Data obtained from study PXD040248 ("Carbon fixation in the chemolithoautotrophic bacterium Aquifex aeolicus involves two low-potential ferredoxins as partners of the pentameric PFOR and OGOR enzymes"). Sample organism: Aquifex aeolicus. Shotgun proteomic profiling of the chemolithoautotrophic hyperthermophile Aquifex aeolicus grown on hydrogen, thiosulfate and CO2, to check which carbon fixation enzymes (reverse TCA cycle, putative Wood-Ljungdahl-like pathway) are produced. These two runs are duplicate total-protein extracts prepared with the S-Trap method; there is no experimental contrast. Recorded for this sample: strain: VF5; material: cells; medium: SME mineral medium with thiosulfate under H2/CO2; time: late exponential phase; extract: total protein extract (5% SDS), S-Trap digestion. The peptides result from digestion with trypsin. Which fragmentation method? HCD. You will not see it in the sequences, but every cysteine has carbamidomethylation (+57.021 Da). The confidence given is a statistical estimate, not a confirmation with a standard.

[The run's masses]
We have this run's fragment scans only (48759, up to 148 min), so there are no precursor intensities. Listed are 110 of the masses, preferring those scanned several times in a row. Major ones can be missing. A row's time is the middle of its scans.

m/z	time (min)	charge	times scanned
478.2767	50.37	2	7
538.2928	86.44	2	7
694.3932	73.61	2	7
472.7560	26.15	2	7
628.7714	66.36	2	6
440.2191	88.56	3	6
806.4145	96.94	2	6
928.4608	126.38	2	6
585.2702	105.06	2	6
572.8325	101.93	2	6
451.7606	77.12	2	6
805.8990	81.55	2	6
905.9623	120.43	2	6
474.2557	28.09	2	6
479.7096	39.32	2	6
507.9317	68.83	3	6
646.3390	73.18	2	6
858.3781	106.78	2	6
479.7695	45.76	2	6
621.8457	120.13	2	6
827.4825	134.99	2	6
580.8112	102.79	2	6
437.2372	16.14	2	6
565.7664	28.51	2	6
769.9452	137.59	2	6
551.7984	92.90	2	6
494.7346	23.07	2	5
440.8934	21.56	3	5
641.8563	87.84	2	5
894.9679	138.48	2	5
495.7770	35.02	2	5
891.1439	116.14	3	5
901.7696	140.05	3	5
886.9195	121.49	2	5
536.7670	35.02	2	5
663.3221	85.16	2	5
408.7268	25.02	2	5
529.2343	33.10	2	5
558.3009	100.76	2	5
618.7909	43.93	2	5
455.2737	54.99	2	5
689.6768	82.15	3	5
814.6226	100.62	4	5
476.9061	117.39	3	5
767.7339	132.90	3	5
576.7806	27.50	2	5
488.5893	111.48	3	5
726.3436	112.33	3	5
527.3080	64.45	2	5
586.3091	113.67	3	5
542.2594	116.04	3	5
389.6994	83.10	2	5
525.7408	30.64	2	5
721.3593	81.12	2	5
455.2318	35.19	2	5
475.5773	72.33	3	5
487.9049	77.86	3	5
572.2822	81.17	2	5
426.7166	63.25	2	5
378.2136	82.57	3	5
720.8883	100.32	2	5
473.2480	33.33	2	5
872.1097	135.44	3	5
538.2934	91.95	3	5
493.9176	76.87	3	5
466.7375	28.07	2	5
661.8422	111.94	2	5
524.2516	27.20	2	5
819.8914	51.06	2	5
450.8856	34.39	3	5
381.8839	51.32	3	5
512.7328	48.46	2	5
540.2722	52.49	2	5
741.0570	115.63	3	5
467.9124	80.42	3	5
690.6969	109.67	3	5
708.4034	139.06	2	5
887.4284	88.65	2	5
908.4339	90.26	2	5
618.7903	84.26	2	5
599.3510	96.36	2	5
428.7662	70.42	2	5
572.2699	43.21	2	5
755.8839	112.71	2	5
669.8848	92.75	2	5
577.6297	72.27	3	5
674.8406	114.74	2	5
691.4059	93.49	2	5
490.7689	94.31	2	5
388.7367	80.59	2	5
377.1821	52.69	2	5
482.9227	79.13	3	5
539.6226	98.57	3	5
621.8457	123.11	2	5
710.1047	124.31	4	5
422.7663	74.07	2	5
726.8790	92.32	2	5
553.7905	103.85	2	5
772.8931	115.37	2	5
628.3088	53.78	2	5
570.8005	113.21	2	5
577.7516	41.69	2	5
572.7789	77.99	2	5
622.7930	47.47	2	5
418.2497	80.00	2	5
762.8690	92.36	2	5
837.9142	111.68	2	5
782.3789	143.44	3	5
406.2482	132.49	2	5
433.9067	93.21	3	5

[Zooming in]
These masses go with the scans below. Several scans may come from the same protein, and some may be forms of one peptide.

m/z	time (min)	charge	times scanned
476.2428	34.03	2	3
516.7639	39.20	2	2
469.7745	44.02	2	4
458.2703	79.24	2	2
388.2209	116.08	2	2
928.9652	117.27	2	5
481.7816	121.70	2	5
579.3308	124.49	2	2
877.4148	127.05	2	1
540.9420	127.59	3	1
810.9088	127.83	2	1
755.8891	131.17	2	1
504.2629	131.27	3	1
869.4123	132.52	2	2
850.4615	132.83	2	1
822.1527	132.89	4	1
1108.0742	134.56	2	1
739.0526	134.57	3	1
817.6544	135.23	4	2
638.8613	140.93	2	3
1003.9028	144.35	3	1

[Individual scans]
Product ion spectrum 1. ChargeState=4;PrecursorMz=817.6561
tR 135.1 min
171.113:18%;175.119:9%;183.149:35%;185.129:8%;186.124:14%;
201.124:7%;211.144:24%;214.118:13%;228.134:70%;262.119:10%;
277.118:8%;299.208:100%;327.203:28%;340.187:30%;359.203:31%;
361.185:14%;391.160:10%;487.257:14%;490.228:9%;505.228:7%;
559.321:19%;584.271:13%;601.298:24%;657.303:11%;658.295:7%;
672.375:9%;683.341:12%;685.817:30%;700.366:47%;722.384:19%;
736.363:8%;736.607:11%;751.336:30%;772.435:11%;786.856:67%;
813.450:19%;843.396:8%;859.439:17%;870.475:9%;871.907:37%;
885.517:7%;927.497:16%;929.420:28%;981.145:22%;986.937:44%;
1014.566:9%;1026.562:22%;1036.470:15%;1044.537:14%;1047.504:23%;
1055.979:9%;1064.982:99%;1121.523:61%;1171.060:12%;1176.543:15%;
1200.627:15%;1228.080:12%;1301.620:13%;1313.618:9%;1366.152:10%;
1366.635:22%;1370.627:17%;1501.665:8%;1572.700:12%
Candidates:
* LGGVPIEFNVIGVDDGIAMGHEGMHYSLPSR (prob. 99%)
Protein: Dihydroxy-acid dehydratase (ilvD, O67009)
Fragment annotation: b2 = 171.113, y1 = 175.119, int. PI-CO = 183.149, int. NV-CO = 186.124, int. SL = 201.124, int. PI = 211.144, int. NV = 214.118, b3 = 228.134, int. FN = 262.119, int. EF = 277.118, a4 = 299.208, b4 = 327.203, int. PIE = 340.187, y3 = 359.203, int. EFN = 391.160, int. PIEF = 487.257, int. EFNV = 490.228, y5 = 559.321, int. PIEFN = 601.298, y11++ = 657.303, y18+++ = 658.295, y12++ = 685.817, int. PIEFNV = 700.366, y6 = 722.384, y13++ = 751.336, y14++ = 786.856, b8 = 813.450, y15++ = 843.396, y7 = 859.439, y16++ = 871.907, b9 = 927.497, y17++ = 929.420, y27+++ = 981.145, y18++ = 986.937, b10 = 1026.562, y19++ = 1036.470, y9 = 1047.504, y20-H2O++ = 1055.979, y20++ = 1064.982, y21++ = 1121.523, y22++ = 1171.060, y10 = 1176.543, y23++ = 1228.080, y24++ = 1301.620, y11 = 1313.618, y12 = 1370.627, y13 = 1501.665, y14 = 1572.700
Probably co-isolated: IASYGEELANLIGER, 2+, precursor 817.92. Ions: b2 = 185.129, y3 = 361.185, y7 = 772.435, y8 = 885.517, y11 = 1200.627

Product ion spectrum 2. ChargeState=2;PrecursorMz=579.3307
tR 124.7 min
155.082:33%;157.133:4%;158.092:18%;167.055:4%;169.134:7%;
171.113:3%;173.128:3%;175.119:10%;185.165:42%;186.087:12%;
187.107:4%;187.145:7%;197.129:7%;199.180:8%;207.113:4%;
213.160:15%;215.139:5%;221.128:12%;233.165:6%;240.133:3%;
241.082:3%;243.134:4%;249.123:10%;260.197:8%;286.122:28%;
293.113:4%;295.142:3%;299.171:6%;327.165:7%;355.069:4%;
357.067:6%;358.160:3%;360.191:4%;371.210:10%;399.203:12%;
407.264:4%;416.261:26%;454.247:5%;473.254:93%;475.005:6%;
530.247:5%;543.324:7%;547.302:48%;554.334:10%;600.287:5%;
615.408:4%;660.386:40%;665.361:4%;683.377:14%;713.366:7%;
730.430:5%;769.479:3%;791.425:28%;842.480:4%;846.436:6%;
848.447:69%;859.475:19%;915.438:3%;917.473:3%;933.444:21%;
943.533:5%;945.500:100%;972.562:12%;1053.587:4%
Candidates:
* IVPGMLMGALR (prob. 99%)
Protein: Dihydroxy-acid dehydratase (ilvD, O67009)
Fragment annotation: int. PG = 155.082, y1-NH3 = 158.092, int. VP-CO = 169.134, y1 = 175.119, a2 = 185.165, int. VP = 197.129, b2 = 213.160, int. PGM = 286.122, int. PGML = 399.203, y4 = 416.261, y9++ = 473.254, int. PGMLM = 530.247, y5 = 547.302, y6 = 660.386, y7 = 791.425, y8 = 848.447, y9 = 945.500

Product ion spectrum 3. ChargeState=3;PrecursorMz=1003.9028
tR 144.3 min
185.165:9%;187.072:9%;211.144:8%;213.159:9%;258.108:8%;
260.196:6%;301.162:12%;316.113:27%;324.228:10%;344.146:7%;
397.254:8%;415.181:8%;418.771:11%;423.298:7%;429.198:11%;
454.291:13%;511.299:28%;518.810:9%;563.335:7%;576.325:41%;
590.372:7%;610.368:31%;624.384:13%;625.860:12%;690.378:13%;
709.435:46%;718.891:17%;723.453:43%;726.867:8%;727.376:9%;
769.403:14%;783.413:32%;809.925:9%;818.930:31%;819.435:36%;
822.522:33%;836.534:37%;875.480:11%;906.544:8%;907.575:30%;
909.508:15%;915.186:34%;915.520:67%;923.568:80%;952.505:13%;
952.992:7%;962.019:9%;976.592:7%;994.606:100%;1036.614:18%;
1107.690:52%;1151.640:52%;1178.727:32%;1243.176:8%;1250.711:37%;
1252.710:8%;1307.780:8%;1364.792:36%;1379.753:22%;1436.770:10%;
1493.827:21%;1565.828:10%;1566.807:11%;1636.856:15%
Candidates: unknown

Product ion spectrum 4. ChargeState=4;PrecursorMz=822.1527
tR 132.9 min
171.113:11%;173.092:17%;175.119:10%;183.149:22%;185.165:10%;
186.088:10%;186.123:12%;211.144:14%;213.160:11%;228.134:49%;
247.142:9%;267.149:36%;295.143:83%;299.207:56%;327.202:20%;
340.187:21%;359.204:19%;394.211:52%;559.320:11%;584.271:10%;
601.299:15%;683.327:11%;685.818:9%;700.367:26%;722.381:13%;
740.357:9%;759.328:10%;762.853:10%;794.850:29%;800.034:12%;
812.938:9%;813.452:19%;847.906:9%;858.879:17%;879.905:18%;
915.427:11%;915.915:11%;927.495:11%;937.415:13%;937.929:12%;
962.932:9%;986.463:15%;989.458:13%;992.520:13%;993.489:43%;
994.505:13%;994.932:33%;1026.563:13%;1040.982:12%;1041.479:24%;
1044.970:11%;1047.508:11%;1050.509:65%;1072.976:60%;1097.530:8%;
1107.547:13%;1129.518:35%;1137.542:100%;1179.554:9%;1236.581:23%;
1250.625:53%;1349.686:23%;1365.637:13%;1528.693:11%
Candidates:
* LGGVPIEFNVIGVDDGIAM[Oxidation]GHEGMHYSLPSR with an M+2 precursor (prob. 98%)
Protein: Dihydroxy-acid dehydratase (ilvD, O67009)
Fragment annotation: b2 = 171.113, y1 = 175.119, b3 = 228.134, a4 = 299.207, b4 = 327.202, int. PIE = 340.187, y3 = 359.204, y5 = 559.320, int. PIEFN = 601.299, y12++ = 685.818, int. PIEFNV = 700.367, y6 = 722.381, y13++ = 759.328, y14-CH4SO++ = 762.853, y14++ = 794.850, b8 = 813.452, y16-CH4SO++ = 847.906, y16++ = 879.905, b9 = 927.495, y17++ = 937.415, y18-CH4SO++ = 962.932, y27+++ = 986.463, y18++ = 994.932, b10 = 1026.563, y20-CH4SO++ = 1040.982, y20-CH4SO++ 13C = 1041.479, y9 = 1047.508, y20++ = 1072.976, y21++ = 1129.518

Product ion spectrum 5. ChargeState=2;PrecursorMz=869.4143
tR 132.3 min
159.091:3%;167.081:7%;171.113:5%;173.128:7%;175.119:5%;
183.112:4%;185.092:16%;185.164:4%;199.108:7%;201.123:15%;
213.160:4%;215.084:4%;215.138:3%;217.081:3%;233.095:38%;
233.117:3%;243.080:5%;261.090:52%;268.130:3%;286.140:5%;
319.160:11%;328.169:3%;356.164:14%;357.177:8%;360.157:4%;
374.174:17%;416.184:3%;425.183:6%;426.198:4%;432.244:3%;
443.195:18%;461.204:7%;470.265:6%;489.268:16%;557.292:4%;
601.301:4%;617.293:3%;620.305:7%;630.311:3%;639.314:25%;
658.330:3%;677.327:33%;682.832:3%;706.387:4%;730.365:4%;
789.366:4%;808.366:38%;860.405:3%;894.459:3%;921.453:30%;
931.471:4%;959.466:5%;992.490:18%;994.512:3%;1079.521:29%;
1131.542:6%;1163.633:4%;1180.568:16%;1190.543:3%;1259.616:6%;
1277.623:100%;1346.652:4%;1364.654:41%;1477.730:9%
Candidates:
* EMLSPTSAIMGMGLGDK (prob. 99%)
Protein: Dihydroxy-acid dehydratase (ilvD, O67009)
Fragment annotation: int. SP-H2O = 167.081, int. GL = 171.113, int. LS-CO = 173.128, int. LS-H2O = 183.112, int. SP = 185.092, int. PT = 199.108, int. LS = 201.123, a2 = 233.095, b2-H2O = 243.080, b2 = 261.090, int. SPT-H2O = 268.130, int. SPT = 286.140, y3 = 319.160, b3-H2O = 356.164, int. PTSA = 357.177, b3 = 374.174, y4 = 432.244, b4-H2O = 443.195, b4 = 461.204, y5 = 489.268, int. PTSAIM = 601.301, y6 = 620.305, y13-H2O++ = 630.311, y13++ = 639.314, y7 = 677.327, y14++ = 682.832, y15-H2O++ = 730.365, y8 = 808.366, p-H2O++ = 860.405, y9 = 921.453, y10 = 992.490, y11 = 1079.521, y12 = 1180.568, y13-H2O = 1259.616, y13 = 1277.623, y14-H2O = 1346.652, y14 = 1364.654, y15 = 1477.730

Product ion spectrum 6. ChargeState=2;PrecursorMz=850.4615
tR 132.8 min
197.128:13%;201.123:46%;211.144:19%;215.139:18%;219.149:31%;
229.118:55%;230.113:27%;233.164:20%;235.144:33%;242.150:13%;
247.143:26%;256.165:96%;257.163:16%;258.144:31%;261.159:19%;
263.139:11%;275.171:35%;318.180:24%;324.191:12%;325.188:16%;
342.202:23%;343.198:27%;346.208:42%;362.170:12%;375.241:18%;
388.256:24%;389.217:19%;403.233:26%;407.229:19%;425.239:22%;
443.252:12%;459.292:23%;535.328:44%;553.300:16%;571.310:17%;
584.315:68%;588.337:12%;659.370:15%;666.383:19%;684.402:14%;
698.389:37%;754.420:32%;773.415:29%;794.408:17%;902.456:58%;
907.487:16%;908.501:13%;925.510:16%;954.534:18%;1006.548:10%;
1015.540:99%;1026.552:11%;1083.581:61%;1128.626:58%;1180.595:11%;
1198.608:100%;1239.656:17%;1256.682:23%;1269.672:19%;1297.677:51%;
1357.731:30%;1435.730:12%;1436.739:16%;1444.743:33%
Candidates:
* AAIFVDGTNLYFIQK (prob. 90%)
Protein: NYN domain-containing protein (aq_430, O66744)
Fragment annotation: b3 = 256.165, y2-H2O = 257.163, y2-NH3 = 258.144, y2 = 275.171, int. FVD = 362.170, a4 = 375.241, y3 = 388.256, int. FIQ = 389.217, b4 = 403.233, y4 = 535.328, y5 = 698.389, y7 = 925.510, y8 = 1026.552, y9 = 1083.581, y10-H2O = 1180.595, y10 = 1198.608, y11 = 1297.677, y12 = 1444.743
Probably co-isolated: EVLTQILENAEIAQK, 2+, precursor 849.97. Ions: b2 = 229.118, b3 = 342.202, y3 = 346.208, b4 = 443.252, y4 = 459.292, b5 = 571.310, y5 = 588.337, y6 = 659.370, y7 = 773.415, y8 = 902.456, y9 = 1015.540, y10 = 1128.626, y11 = 1256.682, y12 = 1357.731

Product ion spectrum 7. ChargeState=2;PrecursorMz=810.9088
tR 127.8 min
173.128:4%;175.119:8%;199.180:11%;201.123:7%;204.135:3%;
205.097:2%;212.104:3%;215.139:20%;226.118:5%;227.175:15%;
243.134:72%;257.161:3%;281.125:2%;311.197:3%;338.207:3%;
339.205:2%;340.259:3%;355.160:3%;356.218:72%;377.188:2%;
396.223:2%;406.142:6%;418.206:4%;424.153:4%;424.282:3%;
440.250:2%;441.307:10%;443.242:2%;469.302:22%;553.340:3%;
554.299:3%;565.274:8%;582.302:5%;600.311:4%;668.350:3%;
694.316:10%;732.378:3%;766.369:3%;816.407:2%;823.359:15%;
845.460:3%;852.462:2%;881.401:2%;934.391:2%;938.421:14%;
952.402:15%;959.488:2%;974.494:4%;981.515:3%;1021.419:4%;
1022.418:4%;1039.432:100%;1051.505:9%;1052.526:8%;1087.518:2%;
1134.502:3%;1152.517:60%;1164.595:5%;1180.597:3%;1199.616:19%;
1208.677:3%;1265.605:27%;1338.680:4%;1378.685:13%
Candidates:
* IELLISEEEFNER (prob. 99%)
Protein: Dihydroxy-acid dehydratase (ilvD, O67009)
Fragment annotation: int. IS-CO = 173.128, y1 = 175.119, int. LL-CO = 199.180, int. IS = 201.123, a2 = 215.139, int. LL = 227.175, b2 = 243.134, b3-H2O = 338.207, int. LLI = 340.259, b3 = 356.218, y3 = 418.206, a4 = 441.307, b4 = 469.302, y4 = 565.274, y5 = 694.316, y6 = 823.359, y7-H2O = 934.391, y7 = 952.402, y8-H2O = 1021.419, y8-H2O 13C = 1022.418, y8 = 1039.432, y9-H2O = 1134.502, y9 = 1152.517, y10 = 1265.605, y11 = 1378.685
Probably co-isolated: GVSLTLIGDANDYVGK, 2+, precursor 811.42. Ions: y2 = 204.135, y7 = 766.369, y8 = 881.401, y9 = 938.421, y10 = 1051.505, y11 = 1164.595

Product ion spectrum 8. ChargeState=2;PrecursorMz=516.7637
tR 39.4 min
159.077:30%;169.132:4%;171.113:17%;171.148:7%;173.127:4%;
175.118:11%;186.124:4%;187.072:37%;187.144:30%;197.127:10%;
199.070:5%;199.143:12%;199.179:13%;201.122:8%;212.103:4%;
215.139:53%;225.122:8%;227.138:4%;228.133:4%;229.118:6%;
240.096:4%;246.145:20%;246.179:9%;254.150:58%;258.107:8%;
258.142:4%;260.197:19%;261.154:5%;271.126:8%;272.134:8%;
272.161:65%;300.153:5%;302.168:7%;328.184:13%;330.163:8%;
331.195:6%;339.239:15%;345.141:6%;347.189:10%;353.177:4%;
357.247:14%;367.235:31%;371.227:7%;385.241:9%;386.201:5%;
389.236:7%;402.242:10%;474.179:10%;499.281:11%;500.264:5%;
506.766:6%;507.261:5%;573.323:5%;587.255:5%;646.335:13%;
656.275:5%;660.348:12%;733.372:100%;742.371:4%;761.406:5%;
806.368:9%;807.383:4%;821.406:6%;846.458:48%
Candidates:
* GEISEQELK (prob. 99%)
Protein: Dihydroxy-acid dehydratase (ilvD, O67009)
Fragment annotation: a2 = 159.077, b2 = 187.072, y2 = 260.197, a3 = 272.161, b3 = 300.153, int. EIS = 330.163, int. SEQ = 345.141, y3-H2O = 371.227, y3 = 389.236, int. SEQE = 474.179, y4-H2O = 499.281, y4-NH3 = 500.264, y5 = 646.335, y6 = 733.372, y7 = 846.458

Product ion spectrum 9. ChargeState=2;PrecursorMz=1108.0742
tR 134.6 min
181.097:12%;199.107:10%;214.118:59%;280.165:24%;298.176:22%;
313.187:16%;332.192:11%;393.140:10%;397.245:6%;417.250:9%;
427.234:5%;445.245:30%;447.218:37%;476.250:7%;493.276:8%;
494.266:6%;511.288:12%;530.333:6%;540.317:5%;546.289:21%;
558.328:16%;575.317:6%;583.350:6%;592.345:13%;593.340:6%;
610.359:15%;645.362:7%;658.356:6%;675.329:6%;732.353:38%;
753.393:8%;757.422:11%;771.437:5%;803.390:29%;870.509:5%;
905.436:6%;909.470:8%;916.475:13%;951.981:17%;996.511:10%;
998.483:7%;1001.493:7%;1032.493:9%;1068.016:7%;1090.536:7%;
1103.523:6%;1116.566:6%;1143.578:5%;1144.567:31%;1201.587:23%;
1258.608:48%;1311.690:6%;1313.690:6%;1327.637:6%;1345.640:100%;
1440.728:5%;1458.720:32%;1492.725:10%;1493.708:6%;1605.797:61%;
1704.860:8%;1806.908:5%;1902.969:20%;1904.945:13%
Candidates:
* VNVPTVFISGGPMLAGEVN[Deamidated]GQK (prob. 98%)
Protein: Dihydroxy-acid dehydratase (ilvD, O67009)
Fragment annotation: int. PT-H2O = 181.097, int. PT = 199.107, b2 = 214.118, int. VPT-H2O = 280.165, int. VPT = 298.176, b3 = 313.187, y3 = 332.192, int. VPTV = 397.245, int. PTVF = 445.245, y4 = 447.218, b5-H2O = 493.276, b5-NH3 = 494.266, b5 = 511.288, y5 = 546.289, int. PTVFI = 558.328, b6-H2O = 592.345, b6 = 610.359, int. PTVFIS = 645.362, y6 = 675.329, y7 = 732.353, b7 = 757.422, y8 = 803.390, b8 = 870.509, y9 = 916.475, y19++ = 951.981, y11 = 1144.567, y12 = 1201.587, y13 = 1258.608, y14-H2O = 1327.637, y14 = 1345.640, y15 = 1458.720, y16 = 1605.797, y17 = 1704.860, y19 = 1902.969

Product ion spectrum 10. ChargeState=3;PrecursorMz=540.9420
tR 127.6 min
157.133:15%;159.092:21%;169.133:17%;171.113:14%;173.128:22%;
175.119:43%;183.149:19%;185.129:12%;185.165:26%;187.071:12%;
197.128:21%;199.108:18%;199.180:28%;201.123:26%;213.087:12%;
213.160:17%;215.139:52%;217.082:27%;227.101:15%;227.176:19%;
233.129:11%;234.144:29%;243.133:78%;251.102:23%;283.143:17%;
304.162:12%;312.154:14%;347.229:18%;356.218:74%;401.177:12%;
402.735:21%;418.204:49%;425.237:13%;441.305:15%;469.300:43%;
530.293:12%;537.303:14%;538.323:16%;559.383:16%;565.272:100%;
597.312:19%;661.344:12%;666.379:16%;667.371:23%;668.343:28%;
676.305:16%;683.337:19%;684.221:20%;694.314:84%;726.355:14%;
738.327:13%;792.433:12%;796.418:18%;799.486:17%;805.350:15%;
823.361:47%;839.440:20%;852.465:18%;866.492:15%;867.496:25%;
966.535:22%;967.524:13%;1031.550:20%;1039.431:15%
The same neutral mass as scan 7, in a different charge state and at about the same time. Recurring here: that scan's b3, b4, y1, y3, y4, y5, y6 and y8.
Candidates:
* IELLISEEEFNER (prob. 99%)
Protein: Dihydroxy-acid dehydratase (ilvD, O67009)
Fragment annotation: int. IS-CO = 173.128, y1 = 175.119, int. LL-CO = 199.180, int. IS = 201.123, a2 = 215.139, int. SE = 217.082, int. LL = 227.176, b2 = 243.133, y4++ = 283.143, y2 = 304.162, b3 = 356.218, y3-NH3 = 401.177, y3 = 418.204, a4 = 441.305, b4 = 469.300, y4 = 565.272, y5-H2O = 676.305, y5 = 694.314, y6-H2O = 805.350, y6 = 823.361, y8 = 1039.431

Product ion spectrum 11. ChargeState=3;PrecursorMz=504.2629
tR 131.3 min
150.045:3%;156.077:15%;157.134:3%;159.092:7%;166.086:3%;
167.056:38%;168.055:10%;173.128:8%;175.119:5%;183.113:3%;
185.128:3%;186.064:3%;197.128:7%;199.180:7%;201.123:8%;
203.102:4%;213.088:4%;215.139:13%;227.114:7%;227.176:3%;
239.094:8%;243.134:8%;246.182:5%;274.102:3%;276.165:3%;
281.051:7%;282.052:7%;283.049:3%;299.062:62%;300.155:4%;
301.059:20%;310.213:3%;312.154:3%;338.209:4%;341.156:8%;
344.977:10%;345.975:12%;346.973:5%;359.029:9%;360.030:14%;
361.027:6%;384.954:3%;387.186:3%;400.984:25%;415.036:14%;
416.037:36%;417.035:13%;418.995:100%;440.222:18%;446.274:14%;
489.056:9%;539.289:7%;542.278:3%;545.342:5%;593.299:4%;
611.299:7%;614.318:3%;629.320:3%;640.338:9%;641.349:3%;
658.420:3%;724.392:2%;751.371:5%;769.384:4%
Candidates:
* ELIADSIETVVNAH (prob. 99%)
Protein: Dihydroxy-acid dehydratase (ilvD, O67009)
Fragment annotation: y1 = 156.077, a2 = 215.139, y2 = 227.114, b2 = 243.134, b3-H2O = 338.209, y3 = 341.156, y4 = 440.222, y5 = 539.289, b5 = 542.278, b6-H2O = 611.299, b6 = 629.320, y6 = 640.338, b7-H2O = 724.392, y7-H2O = 751.371, y7 = 769.384

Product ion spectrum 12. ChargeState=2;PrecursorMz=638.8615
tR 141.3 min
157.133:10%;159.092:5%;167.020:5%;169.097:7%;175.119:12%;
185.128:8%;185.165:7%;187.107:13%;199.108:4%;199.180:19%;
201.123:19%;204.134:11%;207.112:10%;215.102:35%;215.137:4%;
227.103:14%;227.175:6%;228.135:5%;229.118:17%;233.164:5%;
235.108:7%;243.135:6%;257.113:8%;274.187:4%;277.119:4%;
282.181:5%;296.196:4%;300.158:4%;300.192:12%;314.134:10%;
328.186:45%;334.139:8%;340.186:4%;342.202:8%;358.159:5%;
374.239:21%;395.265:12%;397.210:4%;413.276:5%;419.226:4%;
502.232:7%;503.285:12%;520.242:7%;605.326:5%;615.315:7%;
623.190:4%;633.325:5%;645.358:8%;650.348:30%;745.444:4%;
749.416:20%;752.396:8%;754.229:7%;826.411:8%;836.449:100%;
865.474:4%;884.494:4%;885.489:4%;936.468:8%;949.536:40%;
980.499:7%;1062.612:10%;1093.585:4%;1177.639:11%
Candidates:
* VDLISVFEGIGK (prob. 99%)
Protein: Dihydroxy-acid dehydratase (ilvD, O67009)
Fragment annotation: a2 = 187.107, int. LI-CO = 199.180, int. IS = 201.123, y2 = 204.134, b2 = 215.102, int. LI = 227.175, int. GIG = 228.135, int. DL = 229.118, int. FE = 277.119, a3 = 300.192, b3 = 328.186, int. FEG = 334.139, int. DLI = 342.202, y4 = 374.239, int. LISV = 413.276, y5 = 503.285, y6-NH3 = 633.325, y6 = 650.348, y7 = 749.416, y8 = 836.449, y9 = 949.536, y10 = 1062.612, y11 = 1177.639

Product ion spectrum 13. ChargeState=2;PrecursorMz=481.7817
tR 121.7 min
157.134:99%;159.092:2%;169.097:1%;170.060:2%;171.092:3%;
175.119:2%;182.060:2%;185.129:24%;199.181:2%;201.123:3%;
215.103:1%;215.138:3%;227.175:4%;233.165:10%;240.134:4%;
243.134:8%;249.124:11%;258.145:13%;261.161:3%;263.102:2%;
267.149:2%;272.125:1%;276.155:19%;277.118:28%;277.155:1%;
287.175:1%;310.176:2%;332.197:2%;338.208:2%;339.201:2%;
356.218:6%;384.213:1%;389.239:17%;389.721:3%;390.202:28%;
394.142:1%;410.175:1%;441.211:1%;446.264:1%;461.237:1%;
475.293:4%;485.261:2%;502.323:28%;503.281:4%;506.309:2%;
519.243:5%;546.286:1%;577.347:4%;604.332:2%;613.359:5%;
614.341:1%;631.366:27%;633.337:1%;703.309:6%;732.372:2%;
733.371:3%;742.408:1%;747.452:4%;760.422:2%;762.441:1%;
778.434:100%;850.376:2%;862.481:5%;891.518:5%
Candidates:
* ALFELLEK (prob. 99%)
Protein: Dihydroxy-acid dehydratase (ilvD, O67009)
Fragment annotation: a2 = 157.134, b2 = 185.129, int. LL-CO = 199.181, int. EL-CO = 215.138, int. LL = 227.175, int. LF-CO = 233.165, int. EL = 243.134, int. FE-CO = 249.124, y2-H2O = 258.145, int. LF = 261.161, y2 = 276.155, int. FE = 277.118, b3 = 332.197, int. ELL-H2O = 338.208, int. ELL = 356.218, y3 = 389.239, y6++ = 389.721, int. LFE = 390.202, y7++ = 446.264, b4 = 461.237, int. ELLE = 485.261, y4 = 502.323, y5-H2O = 613.359, y5-NH3 = 614.341, y5 = 631.366, y6-H2O = 760.422, y6 = 778.434, y7 = 891.518

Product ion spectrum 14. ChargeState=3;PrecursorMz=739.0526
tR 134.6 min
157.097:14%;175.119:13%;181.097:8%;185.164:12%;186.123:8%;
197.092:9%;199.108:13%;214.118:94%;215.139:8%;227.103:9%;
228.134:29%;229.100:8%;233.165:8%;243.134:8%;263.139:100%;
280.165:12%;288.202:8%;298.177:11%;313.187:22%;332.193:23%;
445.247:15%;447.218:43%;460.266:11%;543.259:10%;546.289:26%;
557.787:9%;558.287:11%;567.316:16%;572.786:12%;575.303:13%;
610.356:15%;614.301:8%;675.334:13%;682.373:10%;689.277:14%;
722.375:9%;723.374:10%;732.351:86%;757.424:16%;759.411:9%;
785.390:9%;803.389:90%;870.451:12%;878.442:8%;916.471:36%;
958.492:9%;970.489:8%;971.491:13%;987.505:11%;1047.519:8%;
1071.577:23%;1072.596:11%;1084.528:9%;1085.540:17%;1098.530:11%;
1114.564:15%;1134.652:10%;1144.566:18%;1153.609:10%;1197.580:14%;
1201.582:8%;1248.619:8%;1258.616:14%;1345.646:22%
The same neutral mass as scan 9, at another charge and at about the same time. Shared peaks include that scan's y6, y7, y8, y9, y11, y12, y13 and y14.
Candidates:
* VNVPTVFISGGPMLAGEVN[Deamidated]GQK (prob. 99%)
Protein: Dihydroxy-acid dehydratase (ilvD, O67009)
Fragment annotation: int. PT-H2O = 181.097, a2 = 186.123, b2-NH3 = 197.092, int. PT = 199.108, b2 = 214.118, int. PM = 229.100, int. VPT-H2O = 280.165, int. VPT = 298.177, b3 = 313.187, y3 = 332.193, int. PTVF = 445.247, y4 = 447.218, y5 = 546.289, y11++ = 572.786, b6 = 610.356, y6 = 675.334, y7 = 732.351, b7 = 757.424, y8 = 803.389, y9 = 916.471, y10 = 1047.519, b11 = 1071.577, y11 = 1144.566, y12 = 1201.582, y13 = 1258.616, y14 = 1345.646

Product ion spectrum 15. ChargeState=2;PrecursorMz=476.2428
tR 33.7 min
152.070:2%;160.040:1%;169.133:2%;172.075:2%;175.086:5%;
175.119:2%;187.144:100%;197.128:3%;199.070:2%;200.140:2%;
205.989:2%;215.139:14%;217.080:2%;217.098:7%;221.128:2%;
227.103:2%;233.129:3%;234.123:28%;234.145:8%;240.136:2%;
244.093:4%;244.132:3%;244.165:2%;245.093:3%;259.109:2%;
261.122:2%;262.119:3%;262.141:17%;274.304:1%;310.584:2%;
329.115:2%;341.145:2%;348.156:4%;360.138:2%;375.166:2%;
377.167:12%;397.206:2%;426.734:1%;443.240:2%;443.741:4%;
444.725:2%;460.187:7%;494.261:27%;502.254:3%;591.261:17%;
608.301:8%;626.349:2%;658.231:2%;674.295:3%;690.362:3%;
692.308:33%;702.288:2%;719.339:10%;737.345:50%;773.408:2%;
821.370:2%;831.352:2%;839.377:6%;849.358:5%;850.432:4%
Candidates:
* TIENPYSK (prob. 99%)
Protein: Dihydroxy-acid dehydratase (ilvD, O67009)
Fragment annotation: a2 = 187.144, b2-H2O = 197.128, b2 = 215.139, int. PY-CO = 233.129, y2 = 234.145, int. EN = 244.093, int. PY = 261.122, int. ENP = 341.145, int. PYS = 348.156, int. NPY = 375.166, y3 = 397.206, y4 = 494.261, y5 = 608.301, y6-H2O = 719.339, y6 = 737.345, y7 = 850.432
Probably co-isolated: NFTDVDDK, 2+, precursor 477.21. Ions: b2 = 262.119, y2 = 262.141, y3 = 377.167, y5 = 591.261, y6 = 692.308, y7 = 839.377

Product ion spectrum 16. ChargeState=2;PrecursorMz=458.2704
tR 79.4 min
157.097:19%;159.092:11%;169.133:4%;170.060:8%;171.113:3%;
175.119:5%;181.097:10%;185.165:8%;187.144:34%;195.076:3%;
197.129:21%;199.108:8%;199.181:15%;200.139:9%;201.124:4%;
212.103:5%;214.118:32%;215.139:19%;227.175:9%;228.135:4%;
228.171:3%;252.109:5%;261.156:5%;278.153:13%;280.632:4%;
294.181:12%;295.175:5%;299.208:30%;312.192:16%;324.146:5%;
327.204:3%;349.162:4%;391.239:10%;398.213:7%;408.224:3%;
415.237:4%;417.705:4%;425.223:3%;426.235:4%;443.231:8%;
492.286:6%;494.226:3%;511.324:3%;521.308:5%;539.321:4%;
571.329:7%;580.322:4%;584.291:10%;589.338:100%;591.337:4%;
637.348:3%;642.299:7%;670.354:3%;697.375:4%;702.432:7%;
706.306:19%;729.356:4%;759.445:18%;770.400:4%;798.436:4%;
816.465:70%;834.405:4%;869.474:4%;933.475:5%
Candidates:
* VGGIPTIMK (prob. 99%)
Protein: Dihydroxy-acid dehydratase (ilvD, O67009)
Fragment annotation: b2 = 157.097, int. GI = 171.113, int. PT-H2O = 181.097, int. TI-CO = 187.144, int. TI-H2O = 197.129, int. PT = 199.108, b3 = 214.118, int. TI = 215.139, int. GGI = 228.135, y2 = 278.153, int. IPT-H2O = 294.181, y5++ = 295.175, a4 = 299.208, int. IPT = 312.192, b4 = 327.204, y3 = 391.239, int. PTIM = 443.231, y4 = 492.286, y5-H2O = 571.329, y5 = 589.338, y6 = 702.432, y7 = 759.445, y8 = 816.465

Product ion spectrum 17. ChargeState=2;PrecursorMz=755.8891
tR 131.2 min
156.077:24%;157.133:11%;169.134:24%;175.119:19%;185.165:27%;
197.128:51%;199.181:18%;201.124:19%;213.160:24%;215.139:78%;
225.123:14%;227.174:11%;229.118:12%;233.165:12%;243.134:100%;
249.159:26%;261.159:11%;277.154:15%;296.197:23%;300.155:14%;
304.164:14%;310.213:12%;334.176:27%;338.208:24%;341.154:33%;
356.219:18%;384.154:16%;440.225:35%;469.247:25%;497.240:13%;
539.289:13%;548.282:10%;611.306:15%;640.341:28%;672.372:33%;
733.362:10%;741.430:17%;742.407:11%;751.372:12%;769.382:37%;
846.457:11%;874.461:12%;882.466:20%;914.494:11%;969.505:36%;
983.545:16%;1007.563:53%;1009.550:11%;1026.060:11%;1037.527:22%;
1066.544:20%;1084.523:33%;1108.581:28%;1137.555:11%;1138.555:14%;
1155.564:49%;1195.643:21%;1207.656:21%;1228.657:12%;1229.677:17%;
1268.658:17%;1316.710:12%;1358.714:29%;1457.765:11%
Same neutral mass as scan 11, in a different charge state and at about the same time. Recurring here: scan 11's b2, y1, y3, y4, y5, y6 and y7.
Candidates:
* ELIADSIETVVNAH (prob. 99%)
Protein: Dihydroxy-acid dehydratase (ilvD, O67009)
Fragment annotation: y1 = 156.077, int. LI-CO = 199.181, int. SI = 201.124, a2 = 215.139, b2-H2O = 225.123, int. LI = 227.174, b2 = 243.134, int. IAD = 300.155, b3-H2O = 338.208, y3 = 341.154, b3 = 356.219, y4 = 440.225, y5 = 539.289, b6-H2O = 611.306, y6 = 640.341, b7 = 742.407, y7-H2O = 751.372, y7 = 769.382, y8 = 882.466, y9 = 969.505, y10 = 1084.523, y11-H2O = 1137.555, y11-NH3 = 1138.555, y11 = 1155.564, y12 = 1268.658

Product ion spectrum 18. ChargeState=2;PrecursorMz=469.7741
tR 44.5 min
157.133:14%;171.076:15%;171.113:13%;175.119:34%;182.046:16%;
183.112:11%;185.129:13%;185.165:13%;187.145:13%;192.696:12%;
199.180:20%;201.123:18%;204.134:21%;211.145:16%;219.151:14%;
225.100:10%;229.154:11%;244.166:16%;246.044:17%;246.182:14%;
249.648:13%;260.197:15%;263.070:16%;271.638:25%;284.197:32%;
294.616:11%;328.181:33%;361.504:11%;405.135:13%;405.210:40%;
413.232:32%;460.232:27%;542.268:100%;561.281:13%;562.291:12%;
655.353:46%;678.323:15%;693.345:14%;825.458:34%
Candidates:
* LGLLHTER (prob. 99%)
Protein: Dihydroxy-acid dehydratase (ilvD, O67009)
Fragment annotation: b2 = 171.113, y1 = 175.119, y4++ = 271.638, b3 = 284.197, y5++ = 328.181, y3 = 405.210, y7++ = 413.232, y4 = 542.268, y5 = 655.353, y7 = 825.458

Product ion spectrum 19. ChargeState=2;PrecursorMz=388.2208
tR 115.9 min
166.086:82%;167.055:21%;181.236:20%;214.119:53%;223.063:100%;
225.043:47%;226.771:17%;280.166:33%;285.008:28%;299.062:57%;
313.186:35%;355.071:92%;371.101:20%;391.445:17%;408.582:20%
Compared with scan 9, the neutral mass is about 1439.71 Da lighter. The peaks in common include that scan's b2 and b3. Moved by the same mass: that scan's y16 to 166.086 (y1 here).
Candidates:
* VNVPTVF (prob. 90%)
Protein: Dihydroxy-acid dehydratase (ilvD, O67009)
Fragment annotation: y1 = 166.086, b2 = 214.119, b3 = 313.186

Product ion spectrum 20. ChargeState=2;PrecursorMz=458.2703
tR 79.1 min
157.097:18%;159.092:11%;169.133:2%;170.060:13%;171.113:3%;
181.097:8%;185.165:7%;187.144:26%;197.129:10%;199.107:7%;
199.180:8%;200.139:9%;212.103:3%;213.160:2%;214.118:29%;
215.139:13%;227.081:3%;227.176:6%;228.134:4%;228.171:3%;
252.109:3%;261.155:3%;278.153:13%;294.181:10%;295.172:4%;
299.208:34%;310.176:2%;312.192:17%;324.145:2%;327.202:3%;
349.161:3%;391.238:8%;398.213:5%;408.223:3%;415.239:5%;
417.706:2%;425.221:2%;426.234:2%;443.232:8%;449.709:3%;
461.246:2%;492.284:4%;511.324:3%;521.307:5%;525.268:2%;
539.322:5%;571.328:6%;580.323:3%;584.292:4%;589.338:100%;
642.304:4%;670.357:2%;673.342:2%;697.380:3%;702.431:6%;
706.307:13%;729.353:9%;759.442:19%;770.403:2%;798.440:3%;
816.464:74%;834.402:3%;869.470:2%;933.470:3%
The same precursor as scan 16 and at about the same time. Recurring here: scan 16's b4, y2, y3, y4, y5, y5++, y7 and y8.
Candidates:
* VGGIPTIMK (prob. 99%)
Protein: Dihydroxy-acid dehydratase (ilvD, O67009)
Fragment annotation: b2 = 157.097, int. GI = 171.113, int. PT-H2O = 181.097, int. TI-CO = 187.144, int. TI-H2O = 197.129, int. PT = 199.107, b3 = 214.118, int. TI = 215.139, int. GGI = 228.134, y2 = 278.153, int. IPT-H2O = 294.181, y5++ = 295.172, a4 = 299.208, int. IPT = 312.192, b4 = 327.202, y3 = 391.238, int. PTIM = 443.232, y4 = 492.284, y5-H2O = 571.328, y5 = 589.338, y7 = 759.442, y8 = 816.464

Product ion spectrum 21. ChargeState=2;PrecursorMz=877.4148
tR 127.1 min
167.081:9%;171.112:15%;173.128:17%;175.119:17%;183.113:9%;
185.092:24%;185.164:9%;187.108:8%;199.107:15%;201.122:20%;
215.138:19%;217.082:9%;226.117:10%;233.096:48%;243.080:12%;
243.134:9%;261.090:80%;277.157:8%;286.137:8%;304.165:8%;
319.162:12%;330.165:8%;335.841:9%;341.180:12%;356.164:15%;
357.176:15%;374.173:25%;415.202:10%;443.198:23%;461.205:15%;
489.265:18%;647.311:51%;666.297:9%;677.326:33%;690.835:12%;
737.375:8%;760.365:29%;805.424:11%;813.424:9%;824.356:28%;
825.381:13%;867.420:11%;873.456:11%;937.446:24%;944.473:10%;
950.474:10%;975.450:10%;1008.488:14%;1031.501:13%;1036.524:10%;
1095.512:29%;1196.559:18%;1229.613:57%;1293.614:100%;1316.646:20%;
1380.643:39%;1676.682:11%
Relative to scan 5, this peptide measures about 16.00 Da heavier. The peaks in common include scan 5's b2, b3, b4, y3, y5 and y7. Shifted by that mass: that scan's y8 to 824.356, y9 to 937.446, y10 to 1008.488, y11 to 1095.512, y12 to 1196.559.
Candidates:
* EMLSPTSAIM[Oxidation]GMGLGDK (prob. 98%)
Protein: Dihydroxy-acid dehydratase (ilvD, O67009)
Fragment annotation: int. SP-H2O = 167.081, int. GL = 171.112, int. LS-CO = 173.128, int. LS-H2O = 183.113, int. SP = 185.092, int. PT = 199.107, int. LS = 201.122, a2 = 233.096, b2-H2O = 243.080, b2 = 261.090, int. SPT = 286.137, y3 = 319.162, b3-H2O = 356.164, int. PTSA = 357.176, b3 = 374.173, b4-H2O = 443.198, b4 = 461.205, y5 = 489.265, y13++ = 647.311, y7 = 677.326, y14++ = 690.835, y8-CH4SO = 760.365, y8 = 824.356, y9 = 937.446, y10 = 1008.488, y11 = 1095.512, y12 = 1196.559, y13-CH4SO = 1229.613, y13 = 1293.614, y14-CH4SO = 1316.646, y14 = 1380.643

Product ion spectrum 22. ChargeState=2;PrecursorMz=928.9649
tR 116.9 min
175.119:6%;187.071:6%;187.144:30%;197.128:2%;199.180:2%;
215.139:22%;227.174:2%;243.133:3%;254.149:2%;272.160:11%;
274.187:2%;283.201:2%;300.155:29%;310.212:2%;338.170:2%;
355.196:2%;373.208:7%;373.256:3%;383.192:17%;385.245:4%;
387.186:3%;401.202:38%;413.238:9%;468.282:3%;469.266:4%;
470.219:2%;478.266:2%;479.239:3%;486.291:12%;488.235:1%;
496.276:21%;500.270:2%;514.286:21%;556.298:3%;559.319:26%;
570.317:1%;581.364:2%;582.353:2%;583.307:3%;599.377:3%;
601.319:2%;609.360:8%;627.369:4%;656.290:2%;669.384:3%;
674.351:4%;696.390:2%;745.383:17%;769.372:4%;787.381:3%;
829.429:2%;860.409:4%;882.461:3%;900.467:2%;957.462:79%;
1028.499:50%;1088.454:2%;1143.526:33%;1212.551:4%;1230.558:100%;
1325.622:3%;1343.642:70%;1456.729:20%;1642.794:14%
Candidates:
* TIGEIISDAPDADGEVVR (prob. 99%)
Protein: Dihydroxy-acid dehydratase (ilvD, O67009)
Fragment annotation: y1 = 175.119, int. GE = 187.071, a2 = 187.144, b2-H2O = 197.128, int. II-CO = 199.180, b2 = 215.139, int. II = 227.174, int. EI = 243.133, b3-H2O = 254.149, b3 = 272.160, y2 = 274.187, int. IGE = 300.155, a4 = 373.208, y3 = 373.256, b4-H2O = 383.192, int. ISDA = 387.186, b4 = 401.202, int. IGEI = 413.238, y9++ = 479.239, a5 = 486.291, b5-H2O = 496.276, b5 = 514.286, y5 = 559.319, a6 = 599.377, b6-H2O = 609.360, b6 = 627.369, y6 = 674.351, b7-H2O = 696.390, y7 = 745.383, b8 = 829.429, y8 = 860.409, b9-H2O = 882.461, b9 = 900.467, y9 = 957.462, y10 = 1028.499, y11 = 1143.526, y12-H2O = 1212.551, y12 = 1230.558, y13-H2O = 1325.622, y13 = 1343.642, y14 = 1456.729, y16 = 1642.794

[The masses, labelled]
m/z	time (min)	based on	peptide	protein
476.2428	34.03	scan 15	TIENPYSK	ilvD
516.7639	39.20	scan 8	GEISEQELK	ilvD
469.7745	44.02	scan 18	LGLLHTER	ilvD
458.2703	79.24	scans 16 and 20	VGGIPTIMK	ilvD
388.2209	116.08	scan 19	VNVPTVF	ilvD
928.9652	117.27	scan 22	TIGEIISDAPDADGEVVR	ilvD
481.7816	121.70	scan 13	ALFELLEK	ilvD
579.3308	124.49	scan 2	IVPGMLMGALR	ilvD
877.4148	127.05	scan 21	EMLSPTSAIM[Oxidation]GMGLGDK	ilvD
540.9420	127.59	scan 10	IELLISEEEFNER	ilvD
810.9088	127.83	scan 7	IELLISEEEFNER	ilvD
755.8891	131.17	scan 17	ELIADSIETVVNAH	ilvD
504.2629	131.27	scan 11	ELIADSIETVVNAH	ilvD
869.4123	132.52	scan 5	EMLSPTSAIMGMGLGDK	ilvD
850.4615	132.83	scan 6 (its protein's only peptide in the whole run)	AAIFVDGTNLYFIQK	NYN domain-containing protein (O66744) (rests on one peptide)
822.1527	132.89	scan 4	LGGVPIEFNVIGVDDGIAM[Oxidation]GHEGMHYSLPSR with an M+2 precursor	ilvD
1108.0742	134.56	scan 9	VNVPTVFISGGPMLAGEVN[Deamidated]GQK	ilvD
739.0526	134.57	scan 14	VNVPTVFISGGPMLAGEVN[Deamidated]GQK	ilvD
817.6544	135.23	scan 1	LGGVPIEFNVIGVDDGIAMGHEGMHYSLPSR	ilvD
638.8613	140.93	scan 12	VDLISVFEGIGK	ilvD
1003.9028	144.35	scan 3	unassigned	-

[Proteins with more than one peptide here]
- Scans 1, 2, 4, 5, 7, 8, 9, 10, 11, 12, 13, 14, 15, 16, 17, 18, 19, 20, 21 and 22: 14 peptides of Dihydroxy-acid dehydratase (ilvD, O67009). These scans cover residues 66-110, 124-168, 172-180, 236-243, 319-327, 332-339, 346-371, 444-460 and 509-521 of its 555 residues.